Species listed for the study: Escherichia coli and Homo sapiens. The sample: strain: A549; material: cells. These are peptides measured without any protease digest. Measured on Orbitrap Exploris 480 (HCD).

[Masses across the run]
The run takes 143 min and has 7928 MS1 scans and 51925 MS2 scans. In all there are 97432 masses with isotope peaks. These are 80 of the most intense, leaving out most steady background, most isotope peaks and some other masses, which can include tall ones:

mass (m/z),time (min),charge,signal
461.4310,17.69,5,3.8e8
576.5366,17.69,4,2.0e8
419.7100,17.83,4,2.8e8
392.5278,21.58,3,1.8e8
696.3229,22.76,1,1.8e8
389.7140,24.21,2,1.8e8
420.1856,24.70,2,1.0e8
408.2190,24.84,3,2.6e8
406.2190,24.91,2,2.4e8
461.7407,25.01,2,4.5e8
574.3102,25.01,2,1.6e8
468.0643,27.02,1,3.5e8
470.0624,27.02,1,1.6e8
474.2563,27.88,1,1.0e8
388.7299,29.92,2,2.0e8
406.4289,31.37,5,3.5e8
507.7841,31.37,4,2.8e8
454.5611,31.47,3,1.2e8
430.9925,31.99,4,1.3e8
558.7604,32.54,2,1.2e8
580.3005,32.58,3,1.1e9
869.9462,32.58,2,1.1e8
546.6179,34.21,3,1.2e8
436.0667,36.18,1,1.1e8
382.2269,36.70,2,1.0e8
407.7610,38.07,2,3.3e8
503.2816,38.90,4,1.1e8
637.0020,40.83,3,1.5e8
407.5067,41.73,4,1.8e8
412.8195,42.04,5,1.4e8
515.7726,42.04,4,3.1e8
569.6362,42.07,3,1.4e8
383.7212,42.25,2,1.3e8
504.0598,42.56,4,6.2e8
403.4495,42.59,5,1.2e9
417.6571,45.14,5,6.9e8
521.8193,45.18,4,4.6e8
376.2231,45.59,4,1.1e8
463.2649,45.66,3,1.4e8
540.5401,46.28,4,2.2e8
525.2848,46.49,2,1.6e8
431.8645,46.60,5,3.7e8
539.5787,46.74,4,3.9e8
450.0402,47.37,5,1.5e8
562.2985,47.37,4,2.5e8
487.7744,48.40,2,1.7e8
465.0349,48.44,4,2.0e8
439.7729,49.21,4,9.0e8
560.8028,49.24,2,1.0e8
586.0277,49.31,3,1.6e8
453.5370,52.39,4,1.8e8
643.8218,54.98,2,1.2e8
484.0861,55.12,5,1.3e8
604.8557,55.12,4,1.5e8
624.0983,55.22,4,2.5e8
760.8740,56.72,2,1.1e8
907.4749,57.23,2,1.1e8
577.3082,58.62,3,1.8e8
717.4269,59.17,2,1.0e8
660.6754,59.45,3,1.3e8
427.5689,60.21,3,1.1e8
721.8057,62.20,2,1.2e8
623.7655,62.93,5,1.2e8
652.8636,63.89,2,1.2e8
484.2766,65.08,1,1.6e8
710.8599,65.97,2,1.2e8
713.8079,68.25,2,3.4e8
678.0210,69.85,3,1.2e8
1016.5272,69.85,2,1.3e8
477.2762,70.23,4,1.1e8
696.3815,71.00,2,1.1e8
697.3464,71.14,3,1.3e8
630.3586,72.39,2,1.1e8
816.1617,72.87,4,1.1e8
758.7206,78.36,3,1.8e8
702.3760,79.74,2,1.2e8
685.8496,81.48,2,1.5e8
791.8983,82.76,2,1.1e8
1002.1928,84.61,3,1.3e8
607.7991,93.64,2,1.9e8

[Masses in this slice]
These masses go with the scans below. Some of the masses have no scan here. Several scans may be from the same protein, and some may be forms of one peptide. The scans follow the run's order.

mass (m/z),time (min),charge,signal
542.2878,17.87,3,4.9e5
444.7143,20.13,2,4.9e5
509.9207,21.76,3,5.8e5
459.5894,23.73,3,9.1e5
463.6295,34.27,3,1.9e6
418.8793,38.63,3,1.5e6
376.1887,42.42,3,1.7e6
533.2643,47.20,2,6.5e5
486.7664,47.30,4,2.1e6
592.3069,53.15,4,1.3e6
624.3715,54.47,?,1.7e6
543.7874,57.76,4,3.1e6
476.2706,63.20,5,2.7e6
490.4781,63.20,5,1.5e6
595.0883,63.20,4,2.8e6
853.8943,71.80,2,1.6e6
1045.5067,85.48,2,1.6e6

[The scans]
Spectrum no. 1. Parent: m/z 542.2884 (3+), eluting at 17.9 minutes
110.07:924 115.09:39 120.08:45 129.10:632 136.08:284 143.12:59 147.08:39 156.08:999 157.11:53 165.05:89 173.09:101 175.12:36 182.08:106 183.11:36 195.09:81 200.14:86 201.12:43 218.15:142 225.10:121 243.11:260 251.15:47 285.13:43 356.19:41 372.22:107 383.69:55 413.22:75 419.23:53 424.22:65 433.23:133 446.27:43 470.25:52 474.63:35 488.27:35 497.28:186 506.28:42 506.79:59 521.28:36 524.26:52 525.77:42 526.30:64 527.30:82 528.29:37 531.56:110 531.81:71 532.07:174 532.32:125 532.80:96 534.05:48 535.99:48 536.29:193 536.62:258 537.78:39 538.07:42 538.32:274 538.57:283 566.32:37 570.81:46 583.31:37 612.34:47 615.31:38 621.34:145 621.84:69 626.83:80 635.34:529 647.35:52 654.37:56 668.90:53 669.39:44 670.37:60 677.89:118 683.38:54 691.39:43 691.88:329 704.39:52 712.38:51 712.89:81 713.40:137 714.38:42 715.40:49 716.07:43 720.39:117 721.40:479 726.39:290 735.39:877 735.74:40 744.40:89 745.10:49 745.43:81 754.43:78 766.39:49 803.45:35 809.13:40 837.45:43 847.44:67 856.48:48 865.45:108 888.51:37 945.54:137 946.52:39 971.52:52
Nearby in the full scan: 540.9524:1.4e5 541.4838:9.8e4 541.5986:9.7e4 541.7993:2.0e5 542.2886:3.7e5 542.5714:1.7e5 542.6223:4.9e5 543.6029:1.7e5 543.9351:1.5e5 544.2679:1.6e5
Likeliest peptide: RQQLQTTRQELSH
Reliability: 0.95
Assigned peaks: 110.07 [imm H]; 156.08 [y1]; 201.12 [internal-LS]; 225.10 [y2-H2O]; 243.11 [y2]; 356.19 [y3]; 413.22 [b3]; 506.79 [b8²⁺]; 536.29 [p-H2O³⁺]; 536.62 [p-NH3³⁺]; 570.81 [b9²⁺]; 626.83 [b10-NH3²⁺]; 635.34 [b10²⁺]; 654.37 [b5]; 691.88 [b11²⁺]; 726.39 [b12-H2O²⁺]; 735.39 [b12²⁺]

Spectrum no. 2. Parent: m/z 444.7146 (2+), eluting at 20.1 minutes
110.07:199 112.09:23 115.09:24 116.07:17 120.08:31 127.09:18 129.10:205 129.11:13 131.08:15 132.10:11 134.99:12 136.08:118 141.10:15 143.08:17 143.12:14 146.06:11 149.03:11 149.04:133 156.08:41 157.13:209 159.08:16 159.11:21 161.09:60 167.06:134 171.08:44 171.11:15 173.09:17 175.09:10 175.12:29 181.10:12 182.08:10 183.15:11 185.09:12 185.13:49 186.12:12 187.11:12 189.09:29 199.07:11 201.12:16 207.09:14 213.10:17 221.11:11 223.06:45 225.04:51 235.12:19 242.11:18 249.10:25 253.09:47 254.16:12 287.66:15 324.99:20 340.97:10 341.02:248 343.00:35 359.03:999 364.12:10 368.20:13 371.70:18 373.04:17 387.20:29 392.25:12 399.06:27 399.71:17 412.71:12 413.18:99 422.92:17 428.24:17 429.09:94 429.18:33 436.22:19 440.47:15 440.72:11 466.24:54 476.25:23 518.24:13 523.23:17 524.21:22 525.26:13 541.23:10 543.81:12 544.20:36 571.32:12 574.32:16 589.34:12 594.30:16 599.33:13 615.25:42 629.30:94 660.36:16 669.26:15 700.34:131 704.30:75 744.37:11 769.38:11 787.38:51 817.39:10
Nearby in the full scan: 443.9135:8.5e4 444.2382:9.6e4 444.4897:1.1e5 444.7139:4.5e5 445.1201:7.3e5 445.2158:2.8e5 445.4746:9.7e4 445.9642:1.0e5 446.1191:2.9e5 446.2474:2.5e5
Likeliest peptide: ALYQHDAA
Reliability: 0.99
Assigned peaks: 110.07 [imm H]; 136.08 [imm Y]; 143.08 [y2-H2O]; 157.13 [a2]; 161.09 [y2]; 185.13 [b2]; 413.18 [y4]; 476.25 [b4]; 523.23 [y5-H2O]; 524.21 [y5-NH3]; 541.23 [y5]; 704.30 [y6]

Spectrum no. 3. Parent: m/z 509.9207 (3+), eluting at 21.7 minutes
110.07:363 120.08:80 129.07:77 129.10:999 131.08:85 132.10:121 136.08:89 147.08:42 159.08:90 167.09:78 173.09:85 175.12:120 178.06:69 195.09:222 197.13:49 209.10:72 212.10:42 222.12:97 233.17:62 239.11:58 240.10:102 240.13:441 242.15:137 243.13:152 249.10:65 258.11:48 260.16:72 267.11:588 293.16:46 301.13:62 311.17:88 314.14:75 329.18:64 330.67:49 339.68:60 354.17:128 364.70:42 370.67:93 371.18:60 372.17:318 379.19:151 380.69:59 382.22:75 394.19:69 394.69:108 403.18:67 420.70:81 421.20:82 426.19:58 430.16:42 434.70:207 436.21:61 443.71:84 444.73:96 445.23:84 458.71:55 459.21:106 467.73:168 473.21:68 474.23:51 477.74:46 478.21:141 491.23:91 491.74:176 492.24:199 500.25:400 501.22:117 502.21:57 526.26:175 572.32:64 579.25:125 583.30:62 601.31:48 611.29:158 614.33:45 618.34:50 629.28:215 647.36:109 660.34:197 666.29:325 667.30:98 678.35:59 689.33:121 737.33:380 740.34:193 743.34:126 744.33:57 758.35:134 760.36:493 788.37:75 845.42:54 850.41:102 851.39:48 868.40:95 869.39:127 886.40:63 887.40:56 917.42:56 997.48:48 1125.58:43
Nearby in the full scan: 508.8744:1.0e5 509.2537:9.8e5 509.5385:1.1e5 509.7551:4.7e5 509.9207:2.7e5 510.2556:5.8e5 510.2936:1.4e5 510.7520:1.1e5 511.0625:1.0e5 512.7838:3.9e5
Likeliest peptide: GHHAKFIASTGMDR
Reliability: 0.99
Assigned peaks: 110.07 [imm H]; 120.08 [imm F]; 167.09 [a2]; 175.12 [y1]; 195.09 [b2]; 314.14 [b3-H2O]; 330.67 [b6-H2O²⁺]; 339.68 [b6²⁺]; 403.18 [b4]; 445.23 [y12³⁺]; 478.21 [y4]; 579.25 [y5]; 611.29 [b12-NH3²⁺]; 660.34 [b6-H2O]; 666.29 [y6]; 678.35 [b6]; 737.33 [y7]; 850.41 [y8]; 997.48 [y9]; 1125.58 [y10]

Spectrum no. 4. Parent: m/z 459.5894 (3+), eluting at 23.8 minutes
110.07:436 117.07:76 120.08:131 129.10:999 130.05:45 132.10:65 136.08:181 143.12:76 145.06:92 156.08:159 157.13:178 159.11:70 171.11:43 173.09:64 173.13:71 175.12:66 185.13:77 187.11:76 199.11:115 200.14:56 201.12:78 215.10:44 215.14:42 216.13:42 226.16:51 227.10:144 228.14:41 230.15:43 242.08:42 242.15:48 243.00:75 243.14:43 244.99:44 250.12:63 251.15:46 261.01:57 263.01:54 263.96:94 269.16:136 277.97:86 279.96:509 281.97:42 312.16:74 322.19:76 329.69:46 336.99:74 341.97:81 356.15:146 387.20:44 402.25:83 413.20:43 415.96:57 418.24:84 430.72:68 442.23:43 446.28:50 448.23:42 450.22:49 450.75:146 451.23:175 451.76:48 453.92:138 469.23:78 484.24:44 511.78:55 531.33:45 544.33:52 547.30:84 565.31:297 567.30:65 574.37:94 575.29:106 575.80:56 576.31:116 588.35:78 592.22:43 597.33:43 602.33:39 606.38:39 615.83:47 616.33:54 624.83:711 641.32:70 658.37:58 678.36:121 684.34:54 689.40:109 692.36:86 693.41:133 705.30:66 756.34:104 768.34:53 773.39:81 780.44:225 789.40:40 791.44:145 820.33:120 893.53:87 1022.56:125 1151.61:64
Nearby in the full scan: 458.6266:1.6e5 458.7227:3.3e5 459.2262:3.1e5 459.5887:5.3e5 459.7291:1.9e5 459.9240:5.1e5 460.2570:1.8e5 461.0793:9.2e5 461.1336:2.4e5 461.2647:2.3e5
Likeliest peptide: KPEELSKYRQV
Reliability: 0.99
Assigned peaks: 136.08 [imm Y]; 226.16 [b2]; 228.14 [y2-H2O]; 356.15 [internal-PEE]; 402.25 [y3]; 448.23 [internal-YRQ]; 453.92 [p-NH3³⁺]; 484.24 [b4]; 511.78 [y8²⁺]; 565.31 [y4]; 567.30 [y9-H2O²⁺]; 576.31 [y9²⁺]; 597.33 [b5]; 615.83 [y10-H2O²⁺]; 616.33 [y10-H2O²⁺ M+1]; 624.83 [y10²⁺]; 693.41 [y5]; 780.44 [y6]; 893.53 [y7]; 1022.56 [y8]; 1151.61 [y9]

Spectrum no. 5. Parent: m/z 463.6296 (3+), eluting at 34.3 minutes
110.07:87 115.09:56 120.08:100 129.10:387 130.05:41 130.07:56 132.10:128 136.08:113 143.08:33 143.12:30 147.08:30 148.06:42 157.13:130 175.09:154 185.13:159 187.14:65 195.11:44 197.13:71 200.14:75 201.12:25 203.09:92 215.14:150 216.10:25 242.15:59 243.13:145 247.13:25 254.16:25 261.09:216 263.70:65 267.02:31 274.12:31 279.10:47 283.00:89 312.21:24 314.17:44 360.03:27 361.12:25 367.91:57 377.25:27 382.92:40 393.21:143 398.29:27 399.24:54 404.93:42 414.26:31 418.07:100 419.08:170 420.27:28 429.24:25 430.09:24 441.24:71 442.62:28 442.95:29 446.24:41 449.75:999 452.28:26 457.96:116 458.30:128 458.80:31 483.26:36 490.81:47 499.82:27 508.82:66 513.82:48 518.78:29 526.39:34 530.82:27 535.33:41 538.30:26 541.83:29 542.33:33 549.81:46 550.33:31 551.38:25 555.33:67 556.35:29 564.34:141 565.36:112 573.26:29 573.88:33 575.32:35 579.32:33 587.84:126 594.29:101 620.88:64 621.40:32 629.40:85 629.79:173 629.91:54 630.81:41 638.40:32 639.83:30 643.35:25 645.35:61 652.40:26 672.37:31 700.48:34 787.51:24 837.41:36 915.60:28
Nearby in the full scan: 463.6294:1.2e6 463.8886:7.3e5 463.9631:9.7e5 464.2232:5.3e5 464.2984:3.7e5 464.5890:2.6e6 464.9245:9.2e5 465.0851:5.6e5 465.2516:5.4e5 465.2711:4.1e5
Likeliest peptide: RKLKNFKTLQL
Reliability: 0.99
Assigned peaks: 120.08 [imm F]; 132.10 [y1]; 242.15 [y2-H2O]; 243.13 [y2-NH3]; 263.70 [b4²⁺]; 312.21 [b5-NH3²⁺]; 398.29 [b3]; 457.96 [p-NH3³⁺]; 458.30 [b7²⁺]; 499.82 [b8-H2O²⁺]; 508.82 [b8²⁺]; 526.39 [b4]; 556.35 [b9-H2O²⁺]; 565.36 [b9²⁺]; 620.88 [b10-NH3²⁺]; 629.40 [b10²⁺]; 787.51 [b6]; 915.60 [b7]

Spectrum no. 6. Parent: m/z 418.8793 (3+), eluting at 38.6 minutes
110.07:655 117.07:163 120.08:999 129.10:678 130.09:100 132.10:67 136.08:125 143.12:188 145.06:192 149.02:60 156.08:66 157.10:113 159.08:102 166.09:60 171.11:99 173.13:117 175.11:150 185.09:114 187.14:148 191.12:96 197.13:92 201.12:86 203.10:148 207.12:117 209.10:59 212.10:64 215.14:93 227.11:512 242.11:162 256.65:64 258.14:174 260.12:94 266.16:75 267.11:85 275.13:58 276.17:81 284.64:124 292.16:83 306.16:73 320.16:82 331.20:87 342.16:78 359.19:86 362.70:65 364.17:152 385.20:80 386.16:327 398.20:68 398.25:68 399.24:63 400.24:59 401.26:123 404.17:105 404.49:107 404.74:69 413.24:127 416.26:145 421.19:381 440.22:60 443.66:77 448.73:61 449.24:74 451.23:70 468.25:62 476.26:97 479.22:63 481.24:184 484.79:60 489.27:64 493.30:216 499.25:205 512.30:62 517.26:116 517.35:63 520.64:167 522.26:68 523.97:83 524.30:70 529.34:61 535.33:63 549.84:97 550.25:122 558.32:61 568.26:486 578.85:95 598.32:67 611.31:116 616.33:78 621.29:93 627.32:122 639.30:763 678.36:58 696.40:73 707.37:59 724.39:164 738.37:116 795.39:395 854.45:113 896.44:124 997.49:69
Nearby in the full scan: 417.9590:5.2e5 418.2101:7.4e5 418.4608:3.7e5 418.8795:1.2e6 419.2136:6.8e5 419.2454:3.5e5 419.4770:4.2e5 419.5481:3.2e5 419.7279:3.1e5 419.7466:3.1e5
Likeliest peptide: SGLTTGVAFGHHA
Reliability: 0.99
Assigned peaks: 110.07 [imm H]; 117.07 [a2]; 120.08 [imm F]; 129.10 [internal-GV-CO]; 143.12 [internal-GL-CO]; 145.06 [b2]; 157.10 [internal-GV]; 159.08 [internal-TG]; 171.11 [internal-GL]; 185.09 [internal-TT-H2O]; 187.14 [internal-LT-CO]; 197.13 [internal-LT-H2O]; 203.10 [internal-TT]; 209.10 [y2-H2O]; 215.14 [internal-LT]; 227.11 [y2]; 242.11 [internal-TTG-H2O]; 258.14 [b3]; 260.12 [internal-TTG]; 275.13 [internal-HH]; 284.64 [y5²⁺]; 320.16 [y6²⁺]; 331.20 [a4]; 342.16 [internal-FGH]; 359.19 [b4]; 364.17 [y3]; 398.20 [y8²⁺]; 421.19 [y4]; 448.73 [y9²⁺]; 489.27 [a6]; 499.25 [y10²⁺]; 517.26 [b6]; 568.26 [y5]; 598.32 [b7-H2O]; 616.33 [b7]; 639.30 [y6]; 738.37 [y7]; 795.39 [y8]; 896.44 [y9]; 997.49 [y10]

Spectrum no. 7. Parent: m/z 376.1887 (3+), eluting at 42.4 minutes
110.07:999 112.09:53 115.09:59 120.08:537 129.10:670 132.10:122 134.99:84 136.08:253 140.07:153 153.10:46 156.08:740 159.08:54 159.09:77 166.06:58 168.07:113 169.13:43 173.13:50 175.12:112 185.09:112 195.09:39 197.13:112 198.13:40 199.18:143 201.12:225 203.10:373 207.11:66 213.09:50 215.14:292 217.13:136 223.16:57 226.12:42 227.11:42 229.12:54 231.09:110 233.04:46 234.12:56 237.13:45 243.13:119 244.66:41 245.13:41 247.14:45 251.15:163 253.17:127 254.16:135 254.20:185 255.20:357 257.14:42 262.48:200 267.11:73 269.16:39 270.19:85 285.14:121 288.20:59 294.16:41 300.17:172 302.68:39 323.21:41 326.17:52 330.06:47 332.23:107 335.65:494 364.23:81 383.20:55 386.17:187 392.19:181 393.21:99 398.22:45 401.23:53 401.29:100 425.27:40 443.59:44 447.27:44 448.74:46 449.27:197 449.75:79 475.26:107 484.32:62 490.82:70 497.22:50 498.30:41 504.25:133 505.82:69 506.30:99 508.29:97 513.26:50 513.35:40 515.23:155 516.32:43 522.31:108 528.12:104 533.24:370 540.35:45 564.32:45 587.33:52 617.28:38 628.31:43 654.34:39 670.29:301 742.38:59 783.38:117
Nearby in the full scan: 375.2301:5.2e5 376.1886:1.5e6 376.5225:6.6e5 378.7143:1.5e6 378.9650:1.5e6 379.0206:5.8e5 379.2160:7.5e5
Likeliest peptide: TEILHFTEH
Reliability: 0.99
Assigned peaks: 110.07 [imm H]; 120.08 [imm F]; 156.08 [y1]; 203.10 [a2]; 213.09 [b2-H2O]; 231.09 [b2]; 267.11 [y2-H2O]; 326.17 [b3-H2O]; 335.65 [y5²⁺]; 364.23 [internal-ILH]; 386.17 [y3]; 392.19 [y6²⁺]; 448.74 [y7²⁺]; 504.25 [y8-H2O²⁺]; 513.26 [y8²⁺]; 515.23 [y4-H2O]; 533.24 [y4]; 670.29 [y5]; 783.38 [y6]

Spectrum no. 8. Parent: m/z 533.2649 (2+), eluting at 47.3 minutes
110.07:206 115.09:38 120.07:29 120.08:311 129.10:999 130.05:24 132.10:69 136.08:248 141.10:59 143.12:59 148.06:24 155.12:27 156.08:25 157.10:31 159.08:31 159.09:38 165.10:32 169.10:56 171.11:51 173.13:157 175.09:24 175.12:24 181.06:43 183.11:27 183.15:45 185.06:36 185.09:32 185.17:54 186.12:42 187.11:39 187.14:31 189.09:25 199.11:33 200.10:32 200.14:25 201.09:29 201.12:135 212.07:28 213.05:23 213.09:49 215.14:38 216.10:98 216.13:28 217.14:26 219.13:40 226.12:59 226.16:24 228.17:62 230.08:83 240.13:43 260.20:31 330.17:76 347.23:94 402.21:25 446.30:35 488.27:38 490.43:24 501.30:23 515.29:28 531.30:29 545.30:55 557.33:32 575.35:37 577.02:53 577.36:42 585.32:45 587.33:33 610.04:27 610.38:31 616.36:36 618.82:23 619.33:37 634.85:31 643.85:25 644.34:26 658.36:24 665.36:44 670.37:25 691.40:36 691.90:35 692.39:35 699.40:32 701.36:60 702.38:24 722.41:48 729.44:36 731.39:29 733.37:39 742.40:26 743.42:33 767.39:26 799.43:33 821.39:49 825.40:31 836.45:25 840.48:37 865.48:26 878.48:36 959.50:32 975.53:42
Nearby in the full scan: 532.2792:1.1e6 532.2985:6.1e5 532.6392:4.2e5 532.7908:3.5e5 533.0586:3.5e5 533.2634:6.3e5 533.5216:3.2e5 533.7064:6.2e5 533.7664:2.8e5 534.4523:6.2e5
Likeliest peptide: DNNFEVKSL
Reliability: 0.99
Assigned peaks: 120.08 [imm F]; 132.10 [y1]; 201.12 [y2-H2O]; 212.07 [b2-H2O]; 213.05 [b2-NH3]; 215.14 [y4-NH3²⁺]; 219.13 [y2]; 230.08 [b2]; 347.23 [y3]; 446.30 [y4]; 557.33 [y5-H2O]; 575.35 [y5]; 722.41 [y6]; 836.45 [y7]

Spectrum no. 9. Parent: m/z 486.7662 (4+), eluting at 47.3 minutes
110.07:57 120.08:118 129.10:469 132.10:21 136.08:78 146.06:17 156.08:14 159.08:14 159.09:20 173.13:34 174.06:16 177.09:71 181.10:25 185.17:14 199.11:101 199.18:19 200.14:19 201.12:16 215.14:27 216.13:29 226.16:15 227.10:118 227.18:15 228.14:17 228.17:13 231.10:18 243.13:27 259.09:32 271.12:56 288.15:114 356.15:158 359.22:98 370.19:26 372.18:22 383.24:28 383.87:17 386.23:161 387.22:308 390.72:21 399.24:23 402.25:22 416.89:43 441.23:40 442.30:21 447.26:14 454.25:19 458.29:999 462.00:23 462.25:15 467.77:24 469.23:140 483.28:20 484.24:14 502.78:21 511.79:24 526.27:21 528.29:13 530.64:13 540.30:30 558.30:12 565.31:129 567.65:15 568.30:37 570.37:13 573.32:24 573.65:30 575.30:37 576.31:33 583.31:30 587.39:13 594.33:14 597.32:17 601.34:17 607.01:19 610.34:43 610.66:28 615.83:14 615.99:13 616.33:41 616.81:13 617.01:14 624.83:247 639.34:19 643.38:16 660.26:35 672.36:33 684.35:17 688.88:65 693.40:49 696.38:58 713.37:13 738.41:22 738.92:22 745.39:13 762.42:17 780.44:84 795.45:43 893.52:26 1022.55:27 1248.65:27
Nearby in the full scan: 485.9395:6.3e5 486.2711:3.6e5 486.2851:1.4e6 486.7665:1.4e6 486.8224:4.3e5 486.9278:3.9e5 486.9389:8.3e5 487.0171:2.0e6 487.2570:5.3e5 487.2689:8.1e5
Compared with scan 4, the neutral mass is about 567.29 Da heavier. The peaks in common include that scan's y4, y5, y6, y7, y8, y8²⁺, y9²⁺ and y10²⁺.
Likeliest peptide: PEELVKPEELSKYRQV
Reliability: 0.99
Assigned peaks: 136.08 [imm Y]; 199.11 [a2]; 227.10 [b2]; 228.14 [y2-H2O]; 356.15 [b3]; 372.18 [internal-EEL]; 390.72 [y6²⁺]; 402.25 [y3]; 416.89 [y10³⁺]; 441.23 [a4]; 447.26 [y7²⁺]; 469.23 [b4]; 484.24 [internal-KPEE]; 502.78 [y8-H2O²⁺]; 511.79 [y8²⁺]; 526.27 [b9²⁺]; 540.30 [a5]; 565.31 [y4]; 568.30 [b5]; 573.32 [y14³⁺]; 573.65 [y14³⁺ M+1]; 576.31 [y9²⁺]; 615.83 [y10-H2O²⁺]; 616.33 [y15³⁺]; 624.83 [y10²⁺]; 684.35 [internal-PEELSK]; 688.88 [y11²⁺]; 693.40 [y5]; 696.38 [b6]; 738.41 [y12²⁺]; 738.92 [y12²⁺ M+1]; 762.42 [y6-H2O]; 780.44 [y6]; 893.52 [y7]; 1022.55 [y8]; 1248.65 [y10]

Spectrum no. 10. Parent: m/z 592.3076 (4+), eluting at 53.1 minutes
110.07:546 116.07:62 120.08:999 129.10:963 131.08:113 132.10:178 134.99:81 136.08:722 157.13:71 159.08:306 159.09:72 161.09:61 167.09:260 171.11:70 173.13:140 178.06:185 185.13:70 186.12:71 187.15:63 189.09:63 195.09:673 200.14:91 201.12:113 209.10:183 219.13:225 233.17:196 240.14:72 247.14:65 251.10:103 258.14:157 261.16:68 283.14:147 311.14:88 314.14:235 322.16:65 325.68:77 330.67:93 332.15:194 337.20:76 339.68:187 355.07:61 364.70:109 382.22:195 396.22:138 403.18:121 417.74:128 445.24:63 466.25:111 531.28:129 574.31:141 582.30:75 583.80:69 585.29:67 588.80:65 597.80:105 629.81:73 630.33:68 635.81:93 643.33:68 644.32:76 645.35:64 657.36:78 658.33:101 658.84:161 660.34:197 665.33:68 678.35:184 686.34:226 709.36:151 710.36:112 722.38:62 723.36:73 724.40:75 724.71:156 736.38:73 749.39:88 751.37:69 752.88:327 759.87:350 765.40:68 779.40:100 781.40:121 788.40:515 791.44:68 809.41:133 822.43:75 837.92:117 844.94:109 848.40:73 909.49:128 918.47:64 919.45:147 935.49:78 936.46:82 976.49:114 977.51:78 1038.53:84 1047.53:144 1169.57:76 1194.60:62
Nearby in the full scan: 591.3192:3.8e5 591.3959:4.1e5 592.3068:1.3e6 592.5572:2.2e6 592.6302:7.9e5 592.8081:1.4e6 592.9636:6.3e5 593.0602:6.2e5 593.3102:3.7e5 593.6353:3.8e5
Relative to scan 3, the neutral mass is about 838.46 Da heavier. Shared peaks include scan 3's b2, b4, b6 and b6²⁺. Moved by the same mass, divided by the ion's charge: that scan's y12³⁺ to 724.71 (y19³⁺ here).
Likeliest peptide: GHHAKFIASTGMDRSLKFYSL
Reliability: 0.99
Assigned peaks: 110.07 [imm H]; 120.08 [imm F]; 132.10 [y1]; 136.08 [imm Y]; 157.13 [internal-IA-CO]; 161.09 [internal-ST-CO]; 167.09 [a2]; 185.13 [internal-IA]; 189.09 [internal-ST]; 195.09 [b2]; 200.14 [internal-AK]; 201.12 [y2-H2O]; 209.10 [internal-HA]; 219.13 [y2]; 233.17 [internal-FI-CO]; 251.10 [internal-YS]; 261.16 [internal-FI]; 314.14 [b3-H2O]; 330.67 [b6-H2O²⁺]; 332.15 [b3]; 337.20 [internal-HAK]; 339.68 [b6²⁺]; 396.22 [b7²⁺]; 403.18 [b4]; 466.25 [b9-H2O²⁺]; 531.28 [b5]; 630.33 [y10²⁺]; 657.36 [y5]; 658.84 [y11²⁺]; 660.34 [b6-H2O]; 678.35 [b6]; 709.36 [y12²⁺]; 724.71 [y19³⁺]; 752.88 [y13²⁺]; 788.40 [y14²⁺]; 791.44 [b7]; 844.94 [y15²⁺]; 918.47 [y16²⁺]
Likely also present: TGVFTTMEKAGAHLQGGA (3+), giving 159.08 [b2]; 258.14 [b3]; 445.24 [y5]; 582.30 [y6]; 710.36 [y8]; 781.40 [y9]; 909.49 [y10]; 1169.57 [y12]

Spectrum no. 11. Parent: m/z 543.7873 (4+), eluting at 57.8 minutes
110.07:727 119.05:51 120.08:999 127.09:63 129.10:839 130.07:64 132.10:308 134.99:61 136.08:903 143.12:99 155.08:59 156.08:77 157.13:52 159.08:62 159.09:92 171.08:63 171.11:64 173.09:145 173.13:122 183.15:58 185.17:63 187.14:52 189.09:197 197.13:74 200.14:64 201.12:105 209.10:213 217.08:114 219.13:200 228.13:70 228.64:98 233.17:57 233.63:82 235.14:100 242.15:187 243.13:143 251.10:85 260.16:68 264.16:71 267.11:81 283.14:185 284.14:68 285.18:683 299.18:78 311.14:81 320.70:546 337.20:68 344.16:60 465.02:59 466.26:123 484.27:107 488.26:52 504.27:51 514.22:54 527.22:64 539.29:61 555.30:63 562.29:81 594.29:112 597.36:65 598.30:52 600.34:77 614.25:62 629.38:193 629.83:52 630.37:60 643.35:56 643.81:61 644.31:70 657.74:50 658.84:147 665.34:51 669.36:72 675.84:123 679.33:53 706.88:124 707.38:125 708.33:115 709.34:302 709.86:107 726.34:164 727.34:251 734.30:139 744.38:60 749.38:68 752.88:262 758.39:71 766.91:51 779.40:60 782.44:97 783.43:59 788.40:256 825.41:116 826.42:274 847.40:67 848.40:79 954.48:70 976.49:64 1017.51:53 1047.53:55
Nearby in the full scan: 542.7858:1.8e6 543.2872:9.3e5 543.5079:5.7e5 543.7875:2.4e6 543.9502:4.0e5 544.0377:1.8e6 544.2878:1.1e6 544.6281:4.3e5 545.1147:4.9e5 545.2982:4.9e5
Relative to scan 10, this peptide measures about 194.08 Da lighter. The peaks in common include scan 10's y1, y2, y11²⁺, y13²⁺ and y14²⁺. Moved by the same mass, divided by the ion's charge: scan 10's b4 to 209.10 (b2 here), b5 to 337.20 (b3 here), b6 to 484.27 (b4 here), b7 to 597.36 (b5 here), b7²⁺ to 299.18 (b5²⁺ here).
Likeliest peptide: HAKFIASTGMDRSLKFYSL
Reliability: 0.99
Assigned peaks: 110.07 [imm H]; 120.08 [imm F]; 132.10 [y1]; 136.08 [imm Y]; 201.12 [y2-H2O]; 209.10 [b2]; 219.13 [y2]; 233.63 [b4-H2O²⁺]; 299.18 [b5²⁺]; 337.20 [b3]; 466.26 [b4-H2O]; 484.27 [b4]; 539.29 [p-H2O⁴⁺]; 597.36 [b5]; 658.84 [y11²⁺]; 749.38 [b14-H2O²⁺]; 752.88 [y13²⁺]; 758.39 [b14²⁺]; 779.40 [y14-H2O²⁺]; 788.40 [y14²⁺]

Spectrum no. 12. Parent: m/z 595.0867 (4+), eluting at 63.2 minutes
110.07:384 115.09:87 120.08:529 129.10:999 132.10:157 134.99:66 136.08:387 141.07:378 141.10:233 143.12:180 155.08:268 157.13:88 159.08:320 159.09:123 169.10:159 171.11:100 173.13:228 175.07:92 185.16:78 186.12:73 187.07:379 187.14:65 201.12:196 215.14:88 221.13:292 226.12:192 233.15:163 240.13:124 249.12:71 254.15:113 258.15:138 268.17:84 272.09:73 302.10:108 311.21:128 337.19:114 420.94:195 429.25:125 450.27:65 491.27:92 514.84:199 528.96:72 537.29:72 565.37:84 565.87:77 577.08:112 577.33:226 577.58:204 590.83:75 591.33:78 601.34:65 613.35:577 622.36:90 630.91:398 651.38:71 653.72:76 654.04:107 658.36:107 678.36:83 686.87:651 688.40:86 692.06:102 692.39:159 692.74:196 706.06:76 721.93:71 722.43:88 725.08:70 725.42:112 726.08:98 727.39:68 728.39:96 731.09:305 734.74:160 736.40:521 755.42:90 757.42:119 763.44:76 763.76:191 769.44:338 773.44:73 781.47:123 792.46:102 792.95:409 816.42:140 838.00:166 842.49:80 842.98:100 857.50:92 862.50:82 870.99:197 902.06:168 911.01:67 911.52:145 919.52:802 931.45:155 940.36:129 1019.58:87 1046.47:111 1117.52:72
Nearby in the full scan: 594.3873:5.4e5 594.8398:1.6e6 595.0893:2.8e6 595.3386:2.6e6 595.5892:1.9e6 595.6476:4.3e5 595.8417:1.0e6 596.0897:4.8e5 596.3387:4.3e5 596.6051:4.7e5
Likeliest peptide: ADDSSVKLWDLRKLKNFKTL
Reliability: 0.99
Assigned peaks: 120.08 [imm F]; 132.10 [y1]; 159.08 [a2]; 159.09 [imm W]; 187.07 [b2]; 215.14 [y2-H2O]; 233.15 [y2]; 302.10 [b3]; 420.94 [y10³⁺]; 565.37 [y9-H2O²⁺]; 577.33 [y19⁴⁺]; 577.58 [y19⁴⁺ M+1]; 590.83 [p-NH3⁴⁺]; 622.36 [y5]; 630.91 [y10²⁺]; 692.74 [y17³⁺]; 731.09 [y18³⁺]; 769.44 [y19³⁺]; 781.47 [y12²⁺]; 838.00 [y13²⁺]; 902.06 [y14²⁺]; 1117.52 [b10]

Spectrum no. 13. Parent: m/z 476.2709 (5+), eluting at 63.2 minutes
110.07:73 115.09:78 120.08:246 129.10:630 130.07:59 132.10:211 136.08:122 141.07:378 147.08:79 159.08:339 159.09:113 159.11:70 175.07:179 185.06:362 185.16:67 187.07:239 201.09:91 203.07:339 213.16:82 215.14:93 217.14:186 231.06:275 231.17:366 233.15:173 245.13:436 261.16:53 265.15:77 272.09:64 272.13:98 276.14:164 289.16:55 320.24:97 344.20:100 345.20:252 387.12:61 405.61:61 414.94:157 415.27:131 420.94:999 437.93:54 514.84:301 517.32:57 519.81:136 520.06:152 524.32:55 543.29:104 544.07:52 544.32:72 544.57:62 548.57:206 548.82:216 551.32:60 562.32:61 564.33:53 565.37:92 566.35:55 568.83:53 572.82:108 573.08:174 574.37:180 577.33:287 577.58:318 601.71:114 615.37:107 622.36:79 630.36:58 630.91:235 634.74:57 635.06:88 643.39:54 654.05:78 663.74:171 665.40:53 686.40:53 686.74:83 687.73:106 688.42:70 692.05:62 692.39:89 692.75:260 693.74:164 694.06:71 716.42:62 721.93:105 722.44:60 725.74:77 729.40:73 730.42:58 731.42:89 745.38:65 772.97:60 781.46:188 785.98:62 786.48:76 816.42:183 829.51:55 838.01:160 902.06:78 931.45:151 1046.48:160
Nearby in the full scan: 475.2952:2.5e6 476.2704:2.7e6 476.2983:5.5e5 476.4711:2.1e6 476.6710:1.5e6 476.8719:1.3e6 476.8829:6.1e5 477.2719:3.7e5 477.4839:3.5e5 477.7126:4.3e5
Same neutral mass as scan 12, at another charge and at about the same time. Recurring here: scan 12's y2, y5, y10²⁺, y10³⁺, y12²⁺, y13²⁺, y14²⁺ and y17³⁺.
Likeliest peptide: ADDSSVKLWDLRKLKNFKTL
Reliability: 0.99
Assigned peaks: 120.08 [imm F]; 132.10 [y1]; 159.08 [a2]; 159.09 [imm W]; 187.07 [b2]; 215.14 [y2-H2O]; 233.15 [y2]; 420.94 [y10³⁺]; 543.29 [b14³⁺]; 574.37 [y9²⁺]; 601.71 [y14³⁺]; 622.36 [y5]; 630.91 [y10²⁺]; 634.74 [y15³⁺]; 663.74 [y16³⁺]; 688.42 [y11²⁺]; 692.75 [y17³⁺]; 781.46 [y12²⁺]; 838.01 [y13²⁺]; 902.06 [y14²⁺]

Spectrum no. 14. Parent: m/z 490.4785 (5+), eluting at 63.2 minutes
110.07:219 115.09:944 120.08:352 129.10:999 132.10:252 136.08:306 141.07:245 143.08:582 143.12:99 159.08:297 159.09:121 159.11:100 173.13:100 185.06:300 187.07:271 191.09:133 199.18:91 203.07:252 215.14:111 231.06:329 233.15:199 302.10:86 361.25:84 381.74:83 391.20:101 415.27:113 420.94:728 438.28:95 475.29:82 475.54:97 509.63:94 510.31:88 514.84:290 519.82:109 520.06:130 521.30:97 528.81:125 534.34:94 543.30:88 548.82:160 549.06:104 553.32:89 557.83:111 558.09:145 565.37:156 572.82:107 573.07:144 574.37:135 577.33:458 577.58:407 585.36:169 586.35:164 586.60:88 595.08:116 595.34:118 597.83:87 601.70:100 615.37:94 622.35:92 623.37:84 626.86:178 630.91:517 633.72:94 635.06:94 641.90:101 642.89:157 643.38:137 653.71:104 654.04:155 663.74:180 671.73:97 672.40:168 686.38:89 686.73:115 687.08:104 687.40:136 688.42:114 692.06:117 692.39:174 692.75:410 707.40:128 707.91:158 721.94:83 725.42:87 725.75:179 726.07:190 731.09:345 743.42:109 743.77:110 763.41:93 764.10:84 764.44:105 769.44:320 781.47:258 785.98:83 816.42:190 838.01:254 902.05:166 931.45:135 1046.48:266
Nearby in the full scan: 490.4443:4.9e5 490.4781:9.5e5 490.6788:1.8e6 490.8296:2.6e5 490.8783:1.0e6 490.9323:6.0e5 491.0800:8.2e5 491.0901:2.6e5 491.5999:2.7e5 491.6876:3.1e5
Against scan 13, this peptide measures about 71.04 Da heavier. Recurring here: that scan's y10³⁺, y11²⁺, y12²⁺, y13²⁺, y14²⁺, y14³⁺, y16³⁺ and y17³⁺.
Likeliest peptide: AADDSSVKLWDLRKLKNFKTL
Reliability: 0.99
Assigned peaks: 115.09 [a2]; 120.08 [imm F]; 132.10 [y1]; 143.08 [b2]; 159.09 [imm W]; 215.14 [y2-H2O]; 233.15 [y2]; 302.10 [internal-ADD]; 361.25 [y3]; 420.94 [y10³⁺]; 543.30 [internal-KLWD]; 565.37 [y9-H2O²⁺]; 574.37 [y9²⁺]; 601.70 [y14³⁺]; 622.35 [y5]; 630.91 [y10²⁺]; 663.74 [y16³⁺]; 688.42 [y11²⁺]; 692.75 [y17³⁺]; 731.09 [y18³⁺]; 769.44 [y19³⁺]; 781.47 [y12²⁺]; 838.01 [y13²⁺]; 902.05 [y14²⁺]

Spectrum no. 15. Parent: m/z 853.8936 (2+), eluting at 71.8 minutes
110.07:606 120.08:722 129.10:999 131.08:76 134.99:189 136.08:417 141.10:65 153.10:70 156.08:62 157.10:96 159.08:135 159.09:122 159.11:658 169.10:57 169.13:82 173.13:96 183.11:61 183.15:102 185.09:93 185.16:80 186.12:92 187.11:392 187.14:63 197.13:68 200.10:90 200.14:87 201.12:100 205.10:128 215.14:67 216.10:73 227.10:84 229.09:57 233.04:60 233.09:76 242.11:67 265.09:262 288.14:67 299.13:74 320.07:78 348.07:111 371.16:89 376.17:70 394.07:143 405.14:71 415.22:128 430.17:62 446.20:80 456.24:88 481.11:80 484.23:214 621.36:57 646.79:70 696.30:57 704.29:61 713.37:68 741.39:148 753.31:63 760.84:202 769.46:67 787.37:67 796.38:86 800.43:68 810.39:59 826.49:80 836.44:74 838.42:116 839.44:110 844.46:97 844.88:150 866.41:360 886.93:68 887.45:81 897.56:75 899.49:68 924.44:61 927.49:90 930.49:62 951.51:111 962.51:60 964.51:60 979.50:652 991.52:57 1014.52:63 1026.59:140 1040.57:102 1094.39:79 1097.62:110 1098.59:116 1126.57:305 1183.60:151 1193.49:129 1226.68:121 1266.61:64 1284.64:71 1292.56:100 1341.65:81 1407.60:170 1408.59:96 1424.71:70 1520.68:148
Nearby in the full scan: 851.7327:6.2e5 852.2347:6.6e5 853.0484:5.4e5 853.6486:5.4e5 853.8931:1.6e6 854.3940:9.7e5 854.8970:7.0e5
Likeliest peptide: AQFHPDGLIFGTGTMD
Reliability: 0.99
Assigned peaks: 110.07 [imm H]; 120.08 [imm F]; 200.10 [b2]; 216.10 [internal-GTG]; 265.09 [y2]; 405.14 [y4-H2O]; 456.24 [a4]; 484.23 [b4]; 787.37 [b15²⁺]; 838.42 [a8]; 866.41 [b8]; 979.50 [b9]; 1126.57 [b10]; 1183.60 [b11]; 1284.64 [b12]; 1341.65 [b13]; 1424.71 [b14-H2O]

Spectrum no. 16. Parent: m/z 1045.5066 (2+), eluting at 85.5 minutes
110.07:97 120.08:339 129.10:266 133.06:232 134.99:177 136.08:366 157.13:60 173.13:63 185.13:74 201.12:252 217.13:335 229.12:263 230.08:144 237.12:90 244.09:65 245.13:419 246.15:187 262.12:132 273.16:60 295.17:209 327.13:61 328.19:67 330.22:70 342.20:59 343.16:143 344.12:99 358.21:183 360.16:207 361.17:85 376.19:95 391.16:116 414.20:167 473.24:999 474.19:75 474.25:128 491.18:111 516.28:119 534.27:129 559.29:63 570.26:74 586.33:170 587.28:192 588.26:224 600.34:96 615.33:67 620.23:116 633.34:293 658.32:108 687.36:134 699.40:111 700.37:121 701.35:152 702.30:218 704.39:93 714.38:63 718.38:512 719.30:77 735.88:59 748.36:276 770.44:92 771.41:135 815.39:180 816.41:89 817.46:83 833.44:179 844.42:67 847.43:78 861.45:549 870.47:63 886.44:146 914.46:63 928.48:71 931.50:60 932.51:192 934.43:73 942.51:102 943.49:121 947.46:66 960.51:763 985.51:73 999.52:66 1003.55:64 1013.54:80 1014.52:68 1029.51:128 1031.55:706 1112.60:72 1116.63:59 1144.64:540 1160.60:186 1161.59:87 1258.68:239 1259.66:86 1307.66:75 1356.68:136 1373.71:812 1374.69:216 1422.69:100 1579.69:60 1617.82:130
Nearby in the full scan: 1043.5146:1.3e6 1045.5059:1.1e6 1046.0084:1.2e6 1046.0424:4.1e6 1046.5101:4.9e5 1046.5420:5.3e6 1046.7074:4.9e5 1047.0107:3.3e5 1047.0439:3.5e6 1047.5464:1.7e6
Likeliest peptide: DNNFEVKSLIFDQSGTYL
Reliability: 0.90
Assigned peaks: 120.08 [imm F]; 136.08 [imm Y]; 230.08 [b2]; 295.17 [y2]; 344.12 [b3]; 491.18 [b4]; 620.23 [b5]; 719.30 [b6]; 735.88 [y13²⁺]; 934.43 [b8]; 1029.51 [b9-H2O]; 1160.60 [b10]; 1307.66 [b11]; 1422.69 [b12]
Likely also present: FNSGKVDIVAINDPFIDLN (2+), giving 133.06 [y1]; 246.15 [y2]; 262.12 [b2]; 361.17 [y3]; 474.25 [y4]; 534.27 [b5]; 633.34 [b6]; 718.38 [y6]; 748.36 [b7]; 861.45 [b8]; 960.51 [b9]; 1031.55 [b10]; 1144.64 [b11]; 1258.68 [b12]; 1373.71 [b13]; 1617.82 [b15]

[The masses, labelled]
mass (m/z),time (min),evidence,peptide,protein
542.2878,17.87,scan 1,RQQLQTTRQELSH,PRPF19
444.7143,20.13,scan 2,ALYQHDAA,PRPF19
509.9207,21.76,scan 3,GHHAKFIASTGMDR,PRPF19
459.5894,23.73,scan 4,KPEELSKYRQV,PRPF19
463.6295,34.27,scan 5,RKLKNFKTLQL,PRPF19
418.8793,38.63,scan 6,SGLTTGVAFGHHA,PRPF19
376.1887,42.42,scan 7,TEILHFTEH,PRPF19
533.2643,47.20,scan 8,DNNFEVKSL,PRPF19
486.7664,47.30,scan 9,PEELVKPEELSKYRQV,PRPF19
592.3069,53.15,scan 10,GHHAKFIASTGMDRSLKFYSL,PRPF19
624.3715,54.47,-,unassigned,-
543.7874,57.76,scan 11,HAKFIASTGMDRSLKFYSL,PRPF19
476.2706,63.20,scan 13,ADDSSVKLWDLRKLKNFKTL,PRPF19
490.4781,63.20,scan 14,AADDSSVKLWDLRKLKNFKTL,PRPF19
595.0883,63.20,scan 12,ADDSSVKLWDLRKLKNFKTL,PRPF19
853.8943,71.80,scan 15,AQFHPDGLIFGTGTMD,PRPF19
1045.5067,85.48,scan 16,DNNFEVKSLIFDQSGTYL,PRPF19

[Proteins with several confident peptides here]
- Scans 1, 2, 3, 4, 5, 6, 7, 8, 9, 10, 11, 12, 13, 14, 15 and 16: 15 peptides of Pre-mRNA-processing factor 19 (PRPF19, Q9UMS4). These scans cover residues 93-113, 195-210, 356-371, 410-450 and 466-504 of its 504 residues.